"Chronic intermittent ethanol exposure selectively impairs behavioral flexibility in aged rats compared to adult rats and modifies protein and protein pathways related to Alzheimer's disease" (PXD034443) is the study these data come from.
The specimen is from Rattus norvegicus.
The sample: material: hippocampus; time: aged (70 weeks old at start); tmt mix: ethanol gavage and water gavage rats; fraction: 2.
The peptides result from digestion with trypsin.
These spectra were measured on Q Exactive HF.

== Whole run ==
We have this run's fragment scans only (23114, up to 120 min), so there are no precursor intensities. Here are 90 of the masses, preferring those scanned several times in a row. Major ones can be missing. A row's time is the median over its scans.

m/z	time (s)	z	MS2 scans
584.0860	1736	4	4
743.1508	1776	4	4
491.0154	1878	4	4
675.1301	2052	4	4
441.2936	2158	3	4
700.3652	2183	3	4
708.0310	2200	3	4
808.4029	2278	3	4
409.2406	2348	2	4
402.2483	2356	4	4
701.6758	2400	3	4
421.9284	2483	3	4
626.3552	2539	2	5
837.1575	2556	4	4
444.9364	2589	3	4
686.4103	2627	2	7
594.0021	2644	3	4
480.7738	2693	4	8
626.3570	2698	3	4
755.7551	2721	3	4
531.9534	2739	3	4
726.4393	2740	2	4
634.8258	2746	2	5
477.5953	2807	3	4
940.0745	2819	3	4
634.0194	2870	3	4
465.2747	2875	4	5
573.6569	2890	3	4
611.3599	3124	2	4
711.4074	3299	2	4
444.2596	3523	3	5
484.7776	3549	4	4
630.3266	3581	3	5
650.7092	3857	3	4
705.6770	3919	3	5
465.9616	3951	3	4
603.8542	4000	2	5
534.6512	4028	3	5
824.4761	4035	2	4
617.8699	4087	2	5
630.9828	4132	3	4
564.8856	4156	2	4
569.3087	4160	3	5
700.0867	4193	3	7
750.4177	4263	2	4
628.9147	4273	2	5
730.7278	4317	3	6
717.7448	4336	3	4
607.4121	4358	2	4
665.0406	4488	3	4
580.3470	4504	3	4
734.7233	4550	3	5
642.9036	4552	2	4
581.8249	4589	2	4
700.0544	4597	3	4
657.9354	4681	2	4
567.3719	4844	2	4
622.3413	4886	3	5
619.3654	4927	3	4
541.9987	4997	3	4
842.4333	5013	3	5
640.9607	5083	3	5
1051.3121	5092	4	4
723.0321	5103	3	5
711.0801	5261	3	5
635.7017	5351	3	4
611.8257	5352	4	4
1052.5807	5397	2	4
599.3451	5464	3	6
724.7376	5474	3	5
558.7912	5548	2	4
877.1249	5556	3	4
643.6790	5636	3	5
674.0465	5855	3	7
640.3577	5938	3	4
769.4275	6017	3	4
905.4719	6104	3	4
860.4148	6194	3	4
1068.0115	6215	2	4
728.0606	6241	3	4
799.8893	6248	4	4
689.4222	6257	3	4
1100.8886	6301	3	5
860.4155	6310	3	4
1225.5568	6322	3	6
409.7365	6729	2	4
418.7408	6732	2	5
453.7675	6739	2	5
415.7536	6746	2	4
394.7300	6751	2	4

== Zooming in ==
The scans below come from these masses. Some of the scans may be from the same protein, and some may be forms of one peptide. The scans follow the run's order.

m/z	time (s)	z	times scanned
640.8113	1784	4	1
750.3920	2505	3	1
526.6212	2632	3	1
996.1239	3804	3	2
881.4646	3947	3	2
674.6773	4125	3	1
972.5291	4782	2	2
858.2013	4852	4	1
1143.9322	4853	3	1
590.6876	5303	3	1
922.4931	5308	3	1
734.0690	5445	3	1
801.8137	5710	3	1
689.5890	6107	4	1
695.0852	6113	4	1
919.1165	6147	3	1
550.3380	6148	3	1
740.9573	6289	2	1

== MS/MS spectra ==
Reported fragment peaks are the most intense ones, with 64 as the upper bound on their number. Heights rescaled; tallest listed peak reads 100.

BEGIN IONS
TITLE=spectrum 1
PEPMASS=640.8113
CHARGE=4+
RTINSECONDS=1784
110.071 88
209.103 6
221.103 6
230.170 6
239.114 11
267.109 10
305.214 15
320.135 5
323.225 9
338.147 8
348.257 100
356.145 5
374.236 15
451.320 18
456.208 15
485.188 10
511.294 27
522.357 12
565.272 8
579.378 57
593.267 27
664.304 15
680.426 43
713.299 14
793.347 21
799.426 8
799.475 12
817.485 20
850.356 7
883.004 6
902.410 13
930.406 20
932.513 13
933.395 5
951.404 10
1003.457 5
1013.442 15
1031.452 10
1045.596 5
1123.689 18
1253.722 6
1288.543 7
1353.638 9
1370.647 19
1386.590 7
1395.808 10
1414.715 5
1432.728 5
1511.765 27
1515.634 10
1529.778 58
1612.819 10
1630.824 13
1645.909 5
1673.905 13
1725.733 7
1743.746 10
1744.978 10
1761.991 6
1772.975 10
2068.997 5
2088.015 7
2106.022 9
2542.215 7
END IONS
Best hit: (+304.21)-C(+47.98)HAEHTPEEEIDHTGAK(+304.21) (fairly high, 90%)
Source protein: Heat shock 70 kDa protein 4L (Hspa4l, F7F2F3)
Peaks accounted for:
110.071  immonium H
1529.778  y11
579.378  y3
680.426  y4
1511.765  y11-H2O
593.267  b2
793.347  b4
817.485  y5
930.406  b5
451.320  y1
305.214  intact tag
1013.442  b6-H2O
456.208  b1
664.304  b3
713.299  int. PEEEID
1630.824  y12
932.513  y6
902.410  a5
799.475  y5-H2O
522.357  y2
239.114  int. HT
1515.634  b10
485.188  int. PEEE
1031.452  b6
1612.819  y12-H2O
1743.746  b12
267.109  int. EH
338.147  int. HAE
565.272  a2
1725.733  b12-H2O
1386.590  b9
209.103  int. HA
221.103  int. HT-H2O
1414.715  y10-H2O
1003.457  a6
320.135  int. HAE-H2O
1045.596  y7
356.145  int. PEE
1432.728  y10

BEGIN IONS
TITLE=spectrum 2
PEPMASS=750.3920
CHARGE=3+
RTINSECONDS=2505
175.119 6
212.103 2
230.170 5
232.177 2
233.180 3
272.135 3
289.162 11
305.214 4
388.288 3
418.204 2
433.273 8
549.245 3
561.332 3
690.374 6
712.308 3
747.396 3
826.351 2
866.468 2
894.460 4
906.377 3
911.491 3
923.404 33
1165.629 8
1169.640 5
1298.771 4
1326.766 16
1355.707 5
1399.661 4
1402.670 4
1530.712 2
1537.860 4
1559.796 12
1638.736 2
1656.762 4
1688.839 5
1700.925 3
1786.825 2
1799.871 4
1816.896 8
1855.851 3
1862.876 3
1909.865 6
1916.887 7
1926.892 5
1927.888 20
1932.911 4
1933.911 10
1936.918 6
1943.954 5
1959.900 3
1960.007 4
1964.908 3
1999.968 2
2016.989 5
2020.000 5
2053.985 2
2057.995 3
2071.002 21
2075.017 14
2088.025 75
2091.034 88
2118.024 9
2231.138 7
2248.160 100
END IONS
Best hit: (+304.21)-QQEGFK(+304.21)PNYMENR (high, 99%)
Source protein: Paraspeckle component 1 (Pspc1, Q4KLH4)
Peaks accounted for:
923.404  y7
1326.766  b6
1559.796  y10
289.162  y2
433.273  b1
1816.896  y12
690.374  b3
175.119  y1
1355.707  y8
1688.839  y11
305.214  intact tag
1799.871  y12-NH3
894.460  b5
1298.771  a6
1537.860  b8
712.308  y5
906.377  y7-NH3
561.332  b2
747.396  b4
1700.925  b9
549.245  y4
272.135  y2-NH3
418.204  y3
866.468  a5
826.351  y6

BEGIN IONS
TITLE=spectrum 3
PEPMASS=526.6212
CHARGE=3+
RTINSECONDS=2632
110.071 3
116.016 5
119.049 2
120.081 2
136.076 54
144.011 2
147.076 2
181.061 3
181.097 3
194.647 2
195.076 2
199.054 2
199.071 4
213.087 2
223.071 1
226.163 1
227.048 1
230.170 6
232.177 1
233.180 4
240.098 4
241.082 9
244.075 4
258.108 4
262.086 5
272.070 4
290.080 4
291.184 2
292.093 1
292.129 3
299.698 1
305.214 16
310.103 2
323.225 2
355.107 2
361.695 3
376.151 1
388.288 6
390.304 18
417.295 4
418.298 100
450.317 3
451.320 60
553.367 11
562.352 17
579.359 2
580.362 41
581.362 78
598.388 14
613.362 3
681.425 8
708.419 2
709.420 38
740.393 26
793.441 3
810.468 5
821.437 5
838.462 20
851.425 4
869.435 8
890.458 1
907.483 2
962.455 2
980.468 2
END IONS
Best hit: (+304.21)-LYQEC(+57.02)EK(+304.21) (high, 99%)
Source protein: Heat shock 70 kDa protein 4L (Hspa4l, F7F2F3)
Peaks accounted for:
418.298  b1
581.362  b2
451.320  y1
136.076  immonium Y
580.362  y2
709.420  b3
740.393  y3
838.462  b4
390.304  a1
562.352  y2-H2O
305.214  intact tag
553.367  a2
681.425  a3
869.435  y4
810.468  a4
821.437  b4-NH3
262.086  int. EC(+57.02)-CO
272.070  int. EC(+57.02)-H2O
851.425  y4-H2O
240.098  int. QE-H2O
290.080  int. EC(+57.02)
258.108  int. QE
292.129  int. YQ
361.695  y3-H2O²⁺
226.163  y1²⁺

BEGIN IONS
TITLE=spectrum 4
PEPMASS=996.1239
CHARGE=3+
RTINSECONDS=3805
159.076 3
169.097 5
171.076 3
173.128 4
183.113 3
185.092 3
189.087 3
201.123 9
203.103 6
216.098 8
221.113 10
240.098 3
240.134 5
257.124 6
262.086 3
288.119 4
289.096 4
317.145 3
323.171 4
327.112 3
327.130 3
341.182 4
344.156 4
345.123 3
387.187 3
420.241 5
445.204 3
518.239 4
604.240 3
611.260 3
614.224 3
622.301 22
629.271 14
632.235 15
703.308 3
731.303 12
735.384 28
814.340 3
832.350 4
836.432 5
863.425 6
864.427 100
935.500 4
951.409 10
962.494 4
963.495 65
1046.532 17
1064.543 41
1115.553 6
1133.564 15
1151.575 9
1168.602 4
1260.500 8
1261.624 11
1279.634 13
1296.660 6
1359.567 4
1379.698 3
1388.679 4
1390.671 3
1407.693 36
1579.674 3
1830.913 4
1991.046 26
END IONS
Best hit: (+304.21)-DSDLEVTSQQPAATC(+57.02)QPSC(+57.02)TGEVTT (fairly high, 90%)
Source protein: C2 calcium-dependent domain containing 5 (C2cd5, A0ABK0LND7)
Peaks accounted for:
864.427  b5
963.495  b6
1064.543  b7
1407.693  b10
735.384  b4
622.301  b3
1046.532  b7-H2O
1133.564  b8-H2O
632.235  int. PSC(+57.02)TGE
629.271  int. PAATC(+57.02)Q
1279.634  b9
1261.624  b9-H2O
951.409  y9
221.113  y2
1151.575  b8
201.123  int. VT
216.098  int. SQ
257.124  int. QQ
203.103  y2-H2O
240.134  int. PAA
420.241  b1
836.432  a5
169.097  int. PA
341.182  int. PAAT
935.500  a6
288.119  int. TGE
289.096  int. C(+57.02)Q
344.156  int. SQQ
173.128  int. VT-CO
317.145  int. TSQ
171.076  int. TS-H2O
445.204  int. TSQQ
327.112  int. PSC(+57.02)-H2O
185.092  int. PS
159.076  int. TG
1379.698  a10
262.086  int. TC(+57.02)
1390.671  b10-NH3
387.187  int. TGEV
189.087  int. TS
345.123  int. PSC(+57.02)
183.113  int. VT-H2O
1579.674  y15

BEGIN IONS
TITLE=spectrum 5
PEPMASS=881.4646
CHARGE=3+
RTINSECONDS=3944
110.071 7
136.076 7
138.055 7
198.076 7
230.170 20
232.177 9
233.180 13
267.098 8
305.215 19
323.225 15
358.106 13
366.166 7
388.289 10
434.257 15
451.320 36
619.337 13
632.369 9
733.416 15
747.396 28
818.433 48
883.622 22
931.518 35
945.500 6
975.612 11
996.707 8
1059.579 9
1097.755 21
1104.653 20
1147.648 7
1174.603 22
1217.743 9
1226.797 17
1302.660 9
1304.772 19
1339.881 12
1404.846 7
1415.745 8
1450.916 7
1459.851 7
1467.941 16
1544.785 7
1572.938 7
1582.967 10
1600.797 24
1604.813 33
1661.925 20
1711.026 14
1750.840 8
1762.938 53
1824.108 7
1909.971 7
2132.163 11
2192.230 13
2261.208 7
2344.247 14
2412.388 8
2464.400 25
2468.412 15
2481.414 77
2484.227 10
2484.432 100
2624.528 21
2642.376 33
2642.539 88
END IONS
Best hit: (+304.21)-NNVTPDMMEEMYK(+304.21)K(+304.21) (fairly high, 90%)
Source protein: Large ribosomal subunit protein uL18 (Rpl5, P09895)
Peaks accounted for:
451.320  y1
2642.376  p
883.622  y2
305.215  intact tag
733.416  b4
632.369  b3
136.076  immonium Y
1909.971  y10
945.500  b6

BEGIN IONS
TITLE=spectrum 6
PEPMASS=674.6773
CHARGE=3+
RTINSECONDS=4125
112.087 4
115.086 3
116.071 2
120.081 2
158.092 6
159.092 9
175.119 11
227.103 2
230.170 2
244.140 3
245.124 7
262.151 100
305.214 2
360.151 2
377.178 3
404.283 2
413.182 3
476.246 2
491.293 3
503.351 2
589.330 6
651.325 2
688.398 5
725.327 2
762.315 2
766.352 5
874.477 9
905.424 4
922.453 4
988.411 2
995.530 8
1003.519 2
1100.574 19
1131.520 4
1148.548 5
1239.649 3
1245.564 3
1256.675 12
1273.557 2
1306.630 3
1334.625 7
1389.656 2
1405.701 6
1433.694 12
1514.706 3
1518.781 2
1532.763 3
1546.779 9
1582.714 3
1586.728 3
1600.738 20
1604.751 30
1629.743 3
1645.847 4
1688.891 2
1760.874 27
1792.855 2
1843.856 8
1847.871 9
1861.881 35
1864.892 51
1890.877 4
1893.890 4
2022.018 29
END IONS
Best hit: not identified

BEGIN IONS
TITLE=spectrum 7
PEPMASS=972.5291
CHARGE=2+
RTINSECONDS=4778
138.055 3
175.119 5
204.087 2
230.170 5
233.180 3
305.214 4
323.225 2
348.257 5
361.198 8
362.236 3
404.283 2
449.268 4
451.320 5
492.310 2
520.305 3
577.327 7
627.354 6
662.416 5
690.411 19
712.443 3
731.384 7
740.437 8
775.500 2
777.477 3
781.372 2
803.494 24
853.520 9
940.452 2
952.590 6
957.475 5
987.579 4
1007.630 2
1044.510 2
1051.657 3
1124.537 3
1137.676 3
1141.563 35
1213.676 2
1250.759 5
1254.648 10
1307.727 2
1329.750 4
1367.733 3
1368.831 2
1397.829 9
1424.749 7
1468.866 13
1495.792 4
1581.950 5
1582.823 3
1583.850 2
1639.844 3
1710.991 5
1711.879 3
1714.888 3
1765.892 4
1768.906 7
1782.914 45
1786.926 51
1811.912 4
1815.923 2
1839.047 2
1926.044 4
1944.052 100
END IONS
Best hit: (+304.21)-GSAGLLPSPELQEWR (high, 99%)
Source protein: 55 kDa erythrocyte membrane protein (Mpp1, Q6F6B2)
Peaks accounted for:
1944.052  p
1141.563  y9
803.494  b6
690.411  b5
1254.648  y10
361.198  y2
1424.749  y12
731.384  y5
577.327  b4
957.475  y7
662.416  a5
175.119  y1
987.579  b8
1495.792  y13
449.268  b2
305.214  intact tag
362.236  b1
520.305  b3
1582.823  y14
1124.537  y9-NH3
1367.733  y11
775.500  a6
1044.510  y8
1583.850  b13
492.310  a3
940.452  y7-NH3
1213.676  b10

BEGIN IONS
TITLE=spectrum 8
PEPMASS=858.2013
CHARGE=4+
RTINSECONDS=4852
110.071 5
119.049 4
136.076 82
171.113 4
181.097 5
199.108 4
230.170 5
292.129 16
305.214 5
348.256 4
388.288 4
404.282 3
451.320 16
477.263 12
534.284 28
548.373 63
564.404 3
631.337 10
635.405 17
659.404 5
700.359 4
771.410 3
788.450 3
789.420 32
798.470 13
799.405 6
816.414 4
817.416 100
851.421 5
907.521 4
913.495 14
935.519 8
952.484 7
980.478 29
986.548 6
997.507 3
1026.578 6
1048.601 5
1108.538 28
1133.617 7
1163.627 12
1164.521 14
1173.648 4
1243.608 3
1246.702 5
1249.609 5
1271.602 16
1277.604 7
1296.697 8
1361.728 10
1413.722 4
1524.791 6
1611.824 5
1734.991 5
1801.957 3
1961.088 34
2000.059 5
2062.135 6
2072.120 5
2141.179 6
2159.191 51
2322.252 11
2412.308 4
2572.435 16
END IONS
Best hit: (+304.21)-GDGPWYQYPTPEK(+304.21)EFIDYSPK(+304.21) (high, 99%)
Source protein: NADH dehydrogenase [ubiquinone] 1 beta subcomplex subunit 5, mitochondrial (Ndufb5, D4A565)
Peaks accounted for:
817.416  b5
136.076  immonium Y
548.373  y2
2159.191  y13
1961.088  y11
789.420  a5
980.478  b6
1108.538  b7
534.284  b3
635.405  y3
292.129  int. YQ
1271.602  b8
451.320  y1
913.495  y5
798.470  y4
477.263  b2
2322.252  y14
631.337  b4
935.519  int. PEK(+304.21)EF
952.484  a6
799.405  b5-H2O
1026.578  y6
2062.135  y12
986.548  int. PTPEK(+304.21)E
2141.179  y13-H2O
181.097  int. PT-H2O
305.214  intact tag
659.404  int. PEK(+304.21)
1734.991  y9
1048.601  int. PEK(+304.21)EFI
171.113  int. PT-CO
199.108  int. PT
1173.648  y7
1243.608  a8
788.450  int. PEK(+304.21)E

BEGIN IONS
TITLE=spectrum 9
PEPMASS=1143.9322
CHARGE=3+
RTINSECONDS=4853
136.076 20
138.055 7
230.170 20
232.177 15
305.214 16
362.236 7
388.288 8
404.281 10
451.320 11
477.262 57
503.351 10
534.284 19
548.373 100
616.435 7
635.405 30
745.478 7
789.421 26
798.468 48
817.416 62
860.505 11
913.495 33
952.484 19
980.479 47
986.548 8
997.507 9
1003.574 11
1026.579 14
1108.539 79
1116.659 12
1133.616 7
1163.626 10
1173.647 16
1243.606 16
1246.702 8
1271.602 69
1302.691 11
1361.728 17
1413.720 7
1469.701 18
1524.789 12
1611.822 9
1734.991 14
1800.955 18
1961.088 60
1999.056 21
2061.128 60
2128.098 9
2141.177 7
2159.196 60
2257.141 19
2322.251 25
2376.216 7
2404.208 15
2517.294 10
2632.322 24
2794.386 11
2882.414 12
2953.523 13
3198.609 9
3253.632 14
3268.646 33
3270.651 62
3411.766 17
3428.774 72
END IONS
Same neutral mass as scan 8, at another charge and at about the same time. Shared peaks include scan 8's y4, y5, y6, y7, y9, y11, y13 and y14.
Best hit: (+304.21)-GDGPWYQYPTPEK(+304.21)EFIDYSPK(+304.21) (high, 99%)
Source protein: NADH dehydrogenase [ubiquinone] 1 beta subcomplex subunit 5, mitochondrial (Ndufb5, D4A565)
Peaks accounted for:
548.373  y2
1108.539  b7
1271.602  b8
817.416  b5
1961.088  y11
2159.196  y13
477.262  b2
798.468  y4
980.479  b6
913.495  y5
635.405  y3
789.421  a5
2322.251  y14
2632.322  b17
136.076  immonium Y
534.284  b3
2257.141  b14
952.484  a6
1469.701  b10
1243.606  a8
1173.647  y7
305.214  intact tag
2404.208  b15
1734.991  y9
1026.579  y6
2953.523  y19
2882.414  b19
451.320  y1
1302.691  y8
2517.294  b16
2128.098  b13
986.548  int. PTPEK(+304.21)E
2141.177  y13-H2O
2376.216  a15
362.236  b1

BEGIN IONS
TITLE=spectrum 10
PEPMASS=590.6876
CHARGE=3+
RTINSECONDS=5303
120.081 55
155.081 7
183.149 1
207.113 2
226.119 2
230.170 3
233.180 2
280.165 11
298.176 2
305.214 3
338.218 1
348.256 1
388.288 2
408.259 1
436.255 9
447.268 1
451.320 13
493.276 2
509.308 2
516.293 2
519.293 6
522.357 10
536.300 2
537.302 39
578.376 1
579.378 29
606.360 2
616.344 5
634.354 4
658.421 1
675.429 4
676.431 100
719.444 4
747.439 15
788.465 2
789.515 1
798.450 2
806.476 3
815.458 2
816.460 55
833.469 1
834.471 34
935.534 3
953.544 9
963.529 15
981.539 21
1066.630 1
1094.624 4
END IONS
Best hit: (+304.21)-MTPLSFIPGAK(+304.21) (high, 99%)
Source protein: C2 calcium-dependent domain containing 5 (C2cd5, A0ABK0LND7)
Peaks accounted for:
676.431  y4
120.081  immonium F
816.460  b5-H2O
537.302  b2
834.471  b5
579.378  y3
981.539  b6
963.529  b6-H2O
747.439  b4
451.320  y1
280.165  int. PLS-H2O
522.357  y2
436.255  b1
953.544  a6
155.081  int. PG
519.293  b2-H2O
616.344  b3-H2O
1094.624  b7
634.354  b3
719.444  a4
806.476  a5
305.214  intact tag
606.360  a3
226.119  int. PGA
298.176  int. PLS
509.308  a2
789.515  y5
1066.630  a7
658.421  y4-H2O
408.259  a1

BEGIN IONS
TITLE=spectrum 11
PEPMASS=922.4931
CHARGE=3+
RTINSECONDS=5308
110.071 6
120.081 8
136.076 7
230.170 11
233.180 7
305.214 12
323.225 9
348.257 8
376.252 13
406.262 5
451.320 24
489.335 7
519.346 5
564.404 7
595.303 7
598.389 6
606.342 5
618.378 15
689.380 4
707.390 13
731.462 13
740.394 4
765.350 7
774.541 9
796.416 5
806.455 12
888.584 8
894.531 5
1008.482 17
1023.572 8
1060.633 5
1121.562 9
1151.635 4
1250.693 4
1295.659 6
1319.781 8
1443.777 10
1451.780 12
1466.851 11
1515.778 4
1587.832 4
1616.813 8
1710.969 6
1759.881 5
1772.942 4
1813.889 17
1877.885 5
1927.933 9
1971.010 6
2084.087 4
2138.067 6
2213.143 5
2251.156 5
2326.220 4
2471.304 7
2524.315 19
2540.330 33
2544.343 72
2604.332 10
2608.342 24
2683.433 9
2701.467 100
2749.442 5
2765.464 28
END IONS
Best hit: (+304.21)-AIEIYEQVGANTM(+15.99)DNPLLK(+304.21) with a sodium ion in place of a proton (+21.982 Da) (unlocalised) (fairly high, 90%)
Source protein: Beta-soluble NSF attachment protein (Napb, P85969)
Peaks accounted for:
2765.464  p
451.320  y1
1813.889  b14-CH4SO
618.378  b3
376.252  b1
731.462  b4
1451.780  y11-CH4SO
305.214  intact tag
774.541  y4
1927.933  b15-CH4SO
888.584  y5
1023.572  b6
348.257  a1
489.335  b2
136.076  immonium Y
564.404  y2
1971.010  y15-CH4SO
2138.067  b17-CH4SO
1877.885  b14
2251.156  b18-CH4SO
2213.143  y17-CH4SO
894.531  b5
2326.220  y18-CH4SO
1151.635  b7
1250.693  b8
2084.087  y16-CH4SO
1515.778  y11

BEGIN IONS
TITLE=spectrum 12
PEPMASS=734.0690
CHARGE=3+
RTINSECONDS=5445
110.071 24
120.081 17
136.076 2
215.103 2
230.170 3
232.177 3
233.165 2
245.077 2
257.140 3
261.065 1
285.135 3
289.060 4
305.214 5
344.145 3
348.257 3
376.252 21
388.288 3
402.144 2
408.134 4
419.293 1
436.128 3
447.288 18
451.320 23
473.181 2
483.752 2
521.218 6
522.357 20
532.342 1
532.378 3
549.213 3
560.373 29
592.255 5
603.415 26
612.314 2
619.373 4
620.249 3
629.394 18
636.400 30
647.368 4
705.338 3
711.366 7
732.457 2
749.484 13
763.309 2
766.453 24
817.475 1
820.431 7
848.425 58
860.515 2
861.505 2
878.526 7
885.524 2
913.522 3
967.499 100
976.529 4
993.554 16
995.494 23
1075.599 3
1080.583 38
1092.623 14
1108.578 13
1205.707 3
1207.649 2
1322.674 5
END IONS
Best hit: (+304.21)-AALC(+47.98)HFIVDELNAK(+304.21) (fairly high, 90%)
Source protein: Beta-soluble NSF attachment protein (Napb, P85969)
Peaks accounted for:
967.499  a6
848.425  b5
1080.583  a7
636.400  y3
560.373  b3
110.071  immonium H
451.320  y1
995.494  b6
376.252  b1
522.357  y2
447.288  b2
120.081  immonium F
993.554  y6
1092.623  y7
1108.578  b7
749.484  y4
711.366  b4
878.526  y5
820.431  a5
1322.674  b9
305.214  intact tag
619.373  y3-NH3
289.060  int. C(+47.98)H
976.529  y6-NH3
348.257  a1
1075.599  y7-NH3
436.128  int. C(+47.98)HF
549.213  int. LC(+47.98)HF
285.135  int. HF
532.378  a3
1205.707  y8
257.140  int. HF-CO
344.145  int. VDE
861.505  y5-NH3
473.181  int. ALC(+47.98)H
860.515  y5-H2O
245.077  int. DE
1207.649  b8
215.103  int. VD
402.144  int. LC(+47.98)H
732.457  y4-NH3
261.065  int. C(+47.98)H-CO
419.293  a2

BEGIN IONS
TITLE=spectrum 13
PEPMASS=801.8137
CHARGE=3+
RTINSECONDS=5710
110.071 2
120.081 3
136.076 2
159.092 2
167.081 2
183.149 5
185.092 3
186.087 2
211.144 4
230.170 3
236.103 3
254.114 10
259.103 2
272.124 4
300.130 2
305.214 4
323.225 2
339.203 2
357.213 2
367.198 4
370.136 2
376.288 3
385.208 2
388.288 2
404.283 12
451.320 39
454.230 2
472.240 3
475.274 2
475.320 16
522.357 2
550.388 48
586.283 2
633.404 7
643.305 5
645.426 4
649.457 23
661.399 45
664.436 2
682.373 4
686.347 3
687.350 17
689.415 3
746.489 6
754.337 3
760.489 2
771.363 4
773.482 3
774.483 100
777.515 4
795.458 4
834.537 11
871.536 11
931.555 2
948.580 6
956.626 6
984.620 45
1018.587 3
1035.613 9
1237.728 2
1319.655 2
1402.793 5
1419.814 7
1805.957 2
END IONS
Best hit: (+304.21)-VAWLPLPSSLSNGQVVK(+304.21) (high, 99%)
Source protein: Immunoglobulin superfamily, DCC subclass, member 4 (Igdcc4, A0ABK0LS12)
Peaks accounted for:
774.483  b4
550.388  y2
661.399  b3
984.620  b6
451.320  y1
649.457  y3
475.320  b2
404.283  b1
834.537  y5
871.536  b5
254.114  int. PSS-H2O
1035.613  y7
1419.814  y11
633.404  a3
948.580  y6
956.626  a6
746.489  a4
183.149  int. LP-CO
1402.793  y11-NH3
305.214  intact tag
777.515  y4
272.124  int. PSS
211.144  int. LP
185.092  int. PS
1018.587  y7-NH3
472.240  int. PSSLS
376.288  a1
159.092  immonium W
760.489  y4-NH3
385.208  int. LPSS
167.081  int. PS-H2O
931.555  y6-NH3
186.087  int. GQ
300.130  int. NGQ
586.283  int. PSSLSN
259.103  int. SNG
1237.728  b9-H2O

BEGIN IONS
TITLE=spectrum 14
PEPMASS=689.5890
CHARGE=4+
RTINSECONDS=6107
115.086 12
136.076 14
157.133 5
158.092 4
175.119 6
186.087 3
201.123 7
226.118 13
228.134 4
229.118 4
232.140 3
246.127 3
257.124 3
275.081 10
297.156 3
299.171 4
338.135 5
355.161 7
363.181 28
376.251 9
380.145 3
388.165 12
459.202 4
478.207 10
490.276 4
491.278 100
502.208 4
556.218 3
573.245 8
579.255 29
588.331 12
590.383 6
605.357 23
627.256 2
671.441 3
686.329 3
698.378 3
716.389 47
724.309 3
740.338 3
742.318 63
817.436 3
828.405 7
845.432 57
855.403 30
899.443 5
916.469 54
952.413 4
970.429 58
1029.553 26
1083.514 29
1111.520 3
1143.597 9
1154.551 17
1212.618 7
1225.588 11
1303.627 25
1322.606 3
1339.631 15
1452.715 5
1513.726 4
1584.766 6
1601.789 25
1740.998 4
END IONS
Best hit: (+304.21)-ADPQEAINC(+57.02)LNAAIDIYTDMGR (high, 99%)
Source protein: Beta-soluble NSF attachment protein (Napb, P85969)
Peaks accounted for:
491.278  b2
742.318  y6
970.429  y8
845.432  b5
916.469  b6
716.389  b4
855.403  y7
579.255  y5
1083.514  y9
363.181  y3
1029.553  b7
1601.789  b12
1303.627  b9
1154.551  y10
1339.631  y12
136.076  immonium Y
226.118  int. PQ
588.331  b3
388.165  int. INC(+57.02)
1225.588  y11
478.207  y4
275.081  int. NC(+57.02)
1143.597  b8
376.251  b1
355.161  int. PQE
201.123  int. ID-CO
828.405  b5-NH3
1584.766  b12-NH3
175.119  y1
899.443  b6-NH3
1452.715  y13
952.413  y8-H2O
229.118  int. ID
228.134  int. IN
459.202  int. AINC(+57.02)
1513.726  b11-NH3
299.171  int. AIN
158.092  y1-NH3
502.208  int. NC(+57.02)LN
232.140  y2
186.087  int. NA
724.309  y6-H2O
257.124  int. NAA
380.145  int. YTD
1322.606  y12-NH3
817.436  a5
698.378  b4-H2O

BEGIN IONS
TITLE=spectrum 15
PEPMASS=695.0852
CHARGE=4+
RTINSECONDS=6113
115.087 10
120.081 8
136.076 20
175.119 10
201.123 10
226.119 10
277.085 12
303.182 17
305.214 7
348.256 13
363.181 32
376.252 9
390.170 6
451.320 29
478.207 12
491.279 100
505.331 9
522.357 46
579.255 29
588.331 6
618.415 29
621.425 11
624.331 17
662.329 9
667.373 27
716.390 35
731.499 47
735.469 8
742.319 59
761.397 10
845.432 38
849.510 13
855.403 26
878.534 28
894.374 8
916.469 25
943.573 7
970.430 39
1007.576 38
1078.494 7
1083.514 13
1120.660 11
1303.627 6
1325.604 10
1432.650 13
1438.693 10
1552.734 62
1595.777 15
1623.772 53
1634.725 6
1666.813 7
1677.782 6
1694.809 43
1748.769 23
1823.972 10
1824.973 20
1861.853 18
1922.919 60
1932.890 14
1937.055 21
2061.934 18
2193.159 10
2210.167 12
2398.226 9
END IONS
Best hit: no confident match

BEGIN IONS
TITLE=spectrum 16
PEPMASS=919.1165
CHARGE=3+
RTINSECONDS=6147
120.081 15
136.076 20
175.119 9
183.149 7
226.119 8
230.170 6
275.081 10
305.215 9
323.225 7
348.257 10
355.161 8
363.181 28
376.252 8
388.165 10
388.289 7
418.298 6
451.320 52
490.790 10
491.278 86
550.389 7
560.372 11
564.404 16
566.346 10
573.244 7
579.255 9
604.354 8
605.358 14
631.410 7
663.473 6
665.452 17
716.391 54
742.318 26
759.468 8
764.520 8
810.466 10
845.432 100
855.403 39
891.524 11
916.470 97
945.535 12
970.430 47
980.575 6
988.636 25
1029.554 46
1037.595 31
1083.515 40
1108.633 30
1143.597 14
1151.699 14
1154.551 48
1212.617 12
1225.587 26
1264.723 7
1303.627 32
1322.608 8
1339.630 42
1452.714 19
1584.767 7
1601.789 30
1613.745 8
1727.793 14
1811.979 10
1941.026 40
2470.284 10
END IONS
The same neutral mass as scan 14, at another charge. Shared peaks include that scan's y6, y7, y8, y9, y10, y11, y12 and y13.
Best hit: (+304.21)-ADPQEAINC(+57.02)LNAAIDIYTDMGR (high, 99%)
Source protein: Beta-soluble NSF attachment protein (Napb, P85969)
Peaks accounted for:
845.432  b5
916.470  b6
491.278  b2
716.391  b4
1154.551  y10
970.430  y8
1029.554  b7
1339.630  y12
1083.515  y9
855.403  y7
1303.627  b9
1601.789  b12
363.181  y3
1225.587  y11
742.318  y6
136.076  immonium Y
1452.714  y13
1143.597  b8
348.257  a1
275.081  int. NC(+57.02)
388.165  int. INC(+57.02)
579.255  y5
175.119  y1
305.215  intact tag
1322.608  y12-NH3
226.119  int. PQ
376.252  b1
355.161  int. PQE
1584.767  b12-NH3

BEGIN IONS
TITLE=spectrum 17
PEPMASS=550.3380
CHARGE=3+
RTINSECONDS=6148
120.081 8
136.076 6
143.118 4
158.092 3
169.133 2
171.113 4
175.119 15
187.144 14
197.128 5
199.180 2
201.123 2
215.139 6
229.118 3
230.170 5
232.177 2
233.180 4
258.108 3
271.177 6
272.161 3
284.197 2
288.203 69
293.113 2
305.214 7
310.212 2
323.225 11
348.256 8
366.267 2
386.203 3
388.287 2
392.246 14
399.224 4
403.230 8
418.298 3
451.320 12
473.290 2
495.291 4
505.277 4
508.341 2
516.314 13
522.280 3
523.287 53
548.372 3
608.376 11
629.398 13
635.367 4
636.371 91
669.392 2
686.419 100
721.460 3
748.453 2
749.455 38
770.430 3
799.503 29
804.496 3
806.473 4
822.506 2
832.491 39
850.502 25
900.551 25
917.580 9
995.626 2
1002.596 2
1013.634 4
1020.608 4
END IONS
Best hit: (+304.21)-SMLLTLGLIDLR (high, 99%)
Source protein: ATP synthase mitochondrial F1 complex assembly factor 2 (Atpaf2, A0ABK0LH14)
Peaks accounted for:
686.419  y6
636.371  b3
288.203  y2
523.287  b2
832.491  b5-H2O
749.455  b4
799.503  y7
900.551  y8
850.502  b5
175.119  y1
392.246  b1
187.144  int. LT-CO
629.398  y5
516.314  y4
608.376  a3
403.230  y3
305.214  intact tag
215.139  int. LT
271.177  y2-NH3
197.128  int. LT-H2O
1013.634  y9
495.291  a2
505.277  b2-H2O
399.224  int. GLID
1020.608  b7
143.118  int. LG-CO
171.113  int. LG
721.460  a4
158.092  y1-NH3
272.161  int. TLG
386.203  y3-NH3
229.118  int. ID
284.197  int. LGL
201.123  int. ID-CO
1002.596  b7-H2O
669.392  y6-NH3
995.626  y9-H2O
822.506  a5

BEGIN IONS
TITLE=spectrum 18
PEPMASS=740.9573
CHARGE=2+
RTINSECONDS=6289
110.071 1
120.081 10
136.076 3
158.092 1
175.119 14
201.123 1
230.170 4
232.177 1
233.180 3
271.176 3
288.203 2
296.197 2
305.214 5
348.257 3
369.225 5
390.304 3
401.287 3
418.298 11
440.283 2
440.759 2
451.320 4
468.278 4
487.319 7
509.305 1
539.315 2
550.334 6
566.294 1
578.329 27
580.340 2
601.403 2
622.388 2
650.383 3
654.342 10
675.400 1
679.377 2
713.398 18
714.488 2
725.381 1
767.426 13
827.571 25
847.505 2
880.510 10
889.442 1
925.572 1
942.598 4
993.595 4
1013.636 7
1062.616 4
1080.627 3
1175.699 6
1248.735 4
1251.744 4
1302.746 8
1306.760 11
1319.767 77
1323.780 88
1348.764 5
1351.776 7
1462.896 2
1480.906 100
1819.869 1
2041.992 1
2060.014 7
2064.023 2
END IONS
Best hit: (+304.21)-YADIILSLLR (high, 99%)
Source protein: Thiopurine S-methyltransferase (Tpmt, Q9Z0T0)
Peaks accounted for:
1480.906  p
827.571  y7
175.119  y1
767.426  b4
654.342  b3
880.510  b5
1013.636  y9
1175.699  b8-H2O
305.214  intact tag
1062.616  b7-H2O
993.595  b6
468.278  b1
942.598  y8
401.287  y3
136.076  immonium Y
271.176  y2-NH3
1080.627  b7
714.488  y6
440.283  a1
601.403  y5
539.315  b2
288.203  y2
158.092  y1-NH3
925.572  y8-NH3

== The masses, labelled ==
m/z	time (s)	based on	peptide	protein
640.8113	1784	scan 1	(+304.21)-C(+47.98)HAEHTPEEEIDHTGAK(+304.21)	Hspa4l
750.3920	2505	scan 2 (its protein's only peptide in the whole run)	(+304.21)-QQEGFK(+304.21)PNYMENR	Pspc1 (rests on one peptide)
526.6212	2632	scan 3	(+304.21)-LYQEC(+57.02)EK(+304.21)	Hspa4l
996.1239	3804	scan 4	(+304.21)-DSDLEVTSQQPAATC(+57.02)QPSC(+57.02)TGEVTT	C2cd5
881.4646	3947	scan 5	(+304.21)-NNVTPDMMEEMYK(+304.21)K(+304.21)	Rpl5
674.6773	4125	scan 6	unassigned	-
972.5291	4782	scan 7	(+304.21)-GSAGLLPSPELQEWR	Mpp1
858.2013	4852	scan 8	(+304.21)-GDGPWYQYPTPEK(+304.21)EFIDYSPK(+304.21)	Ndufb5
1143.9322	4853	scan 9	(+304.21)-GDGPWYQYPTPEK(+304.21)EFIDYSPK(+304.21)	Ndufb5
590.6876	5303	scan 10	(+304.21)-MTPLSFIPGAK(+304.21)	C2cd5
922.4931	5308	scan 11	(+304.21)-AIEIYEQVGANTM(+15.99)DNPLLK(+304.21) with a sodium ion in place of a proton (+21.982 Da); the site is not settled	Napb
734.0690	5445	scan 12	(+304.21)-AALC(+47.98)HFIVDELNAK(+304.21)	Napb
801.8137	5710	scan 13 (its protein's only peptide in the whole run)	(+304.21)-VAWLPLPSSLSNGQVVK(+304.21)	Igdcc4 (rests on one peptide)
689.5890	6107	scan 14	(+304.21)-ADPQEAINC(+57.02)LNAAIDIYTDMGR	Napb
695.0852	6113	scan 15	unassigned	-
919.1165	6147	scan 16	(+304.21)-ADPQEAINC(+57.02)LNAAIDIYTDMGR	Napb
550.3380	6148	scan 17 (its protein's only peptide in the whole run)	(+304.21)-SMLLTLGLIDLR	Atpaf2 (rests on one peptide)
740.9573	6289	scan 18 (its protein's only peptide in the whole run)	(+304.21)-YADIILSLLR	Tpmt (rests on one peptide)

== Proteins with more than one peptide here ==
- Scans 1 and 3: 2 peptides of Heat shock 70 kDa protein 4L (Hspa4l, F7F2F3). These scans cover residues 445-451 and 719-735 of its 1017 residues.
- Scans 4 and 10: 2 peptides of C2 calcium-dependent domain containing 5 (C2cd5, A0ABK0LND7). These scans cover residues 990-1000 and 1087-1111 of its 1111 residues.
- Scans 11, 12, 14 and 16: 3 peptides of Beta-soluble NSF attachment protein (Napb, P85969). These scans cover residues 95-116, 180-198 and 208-221 of its 297 residues.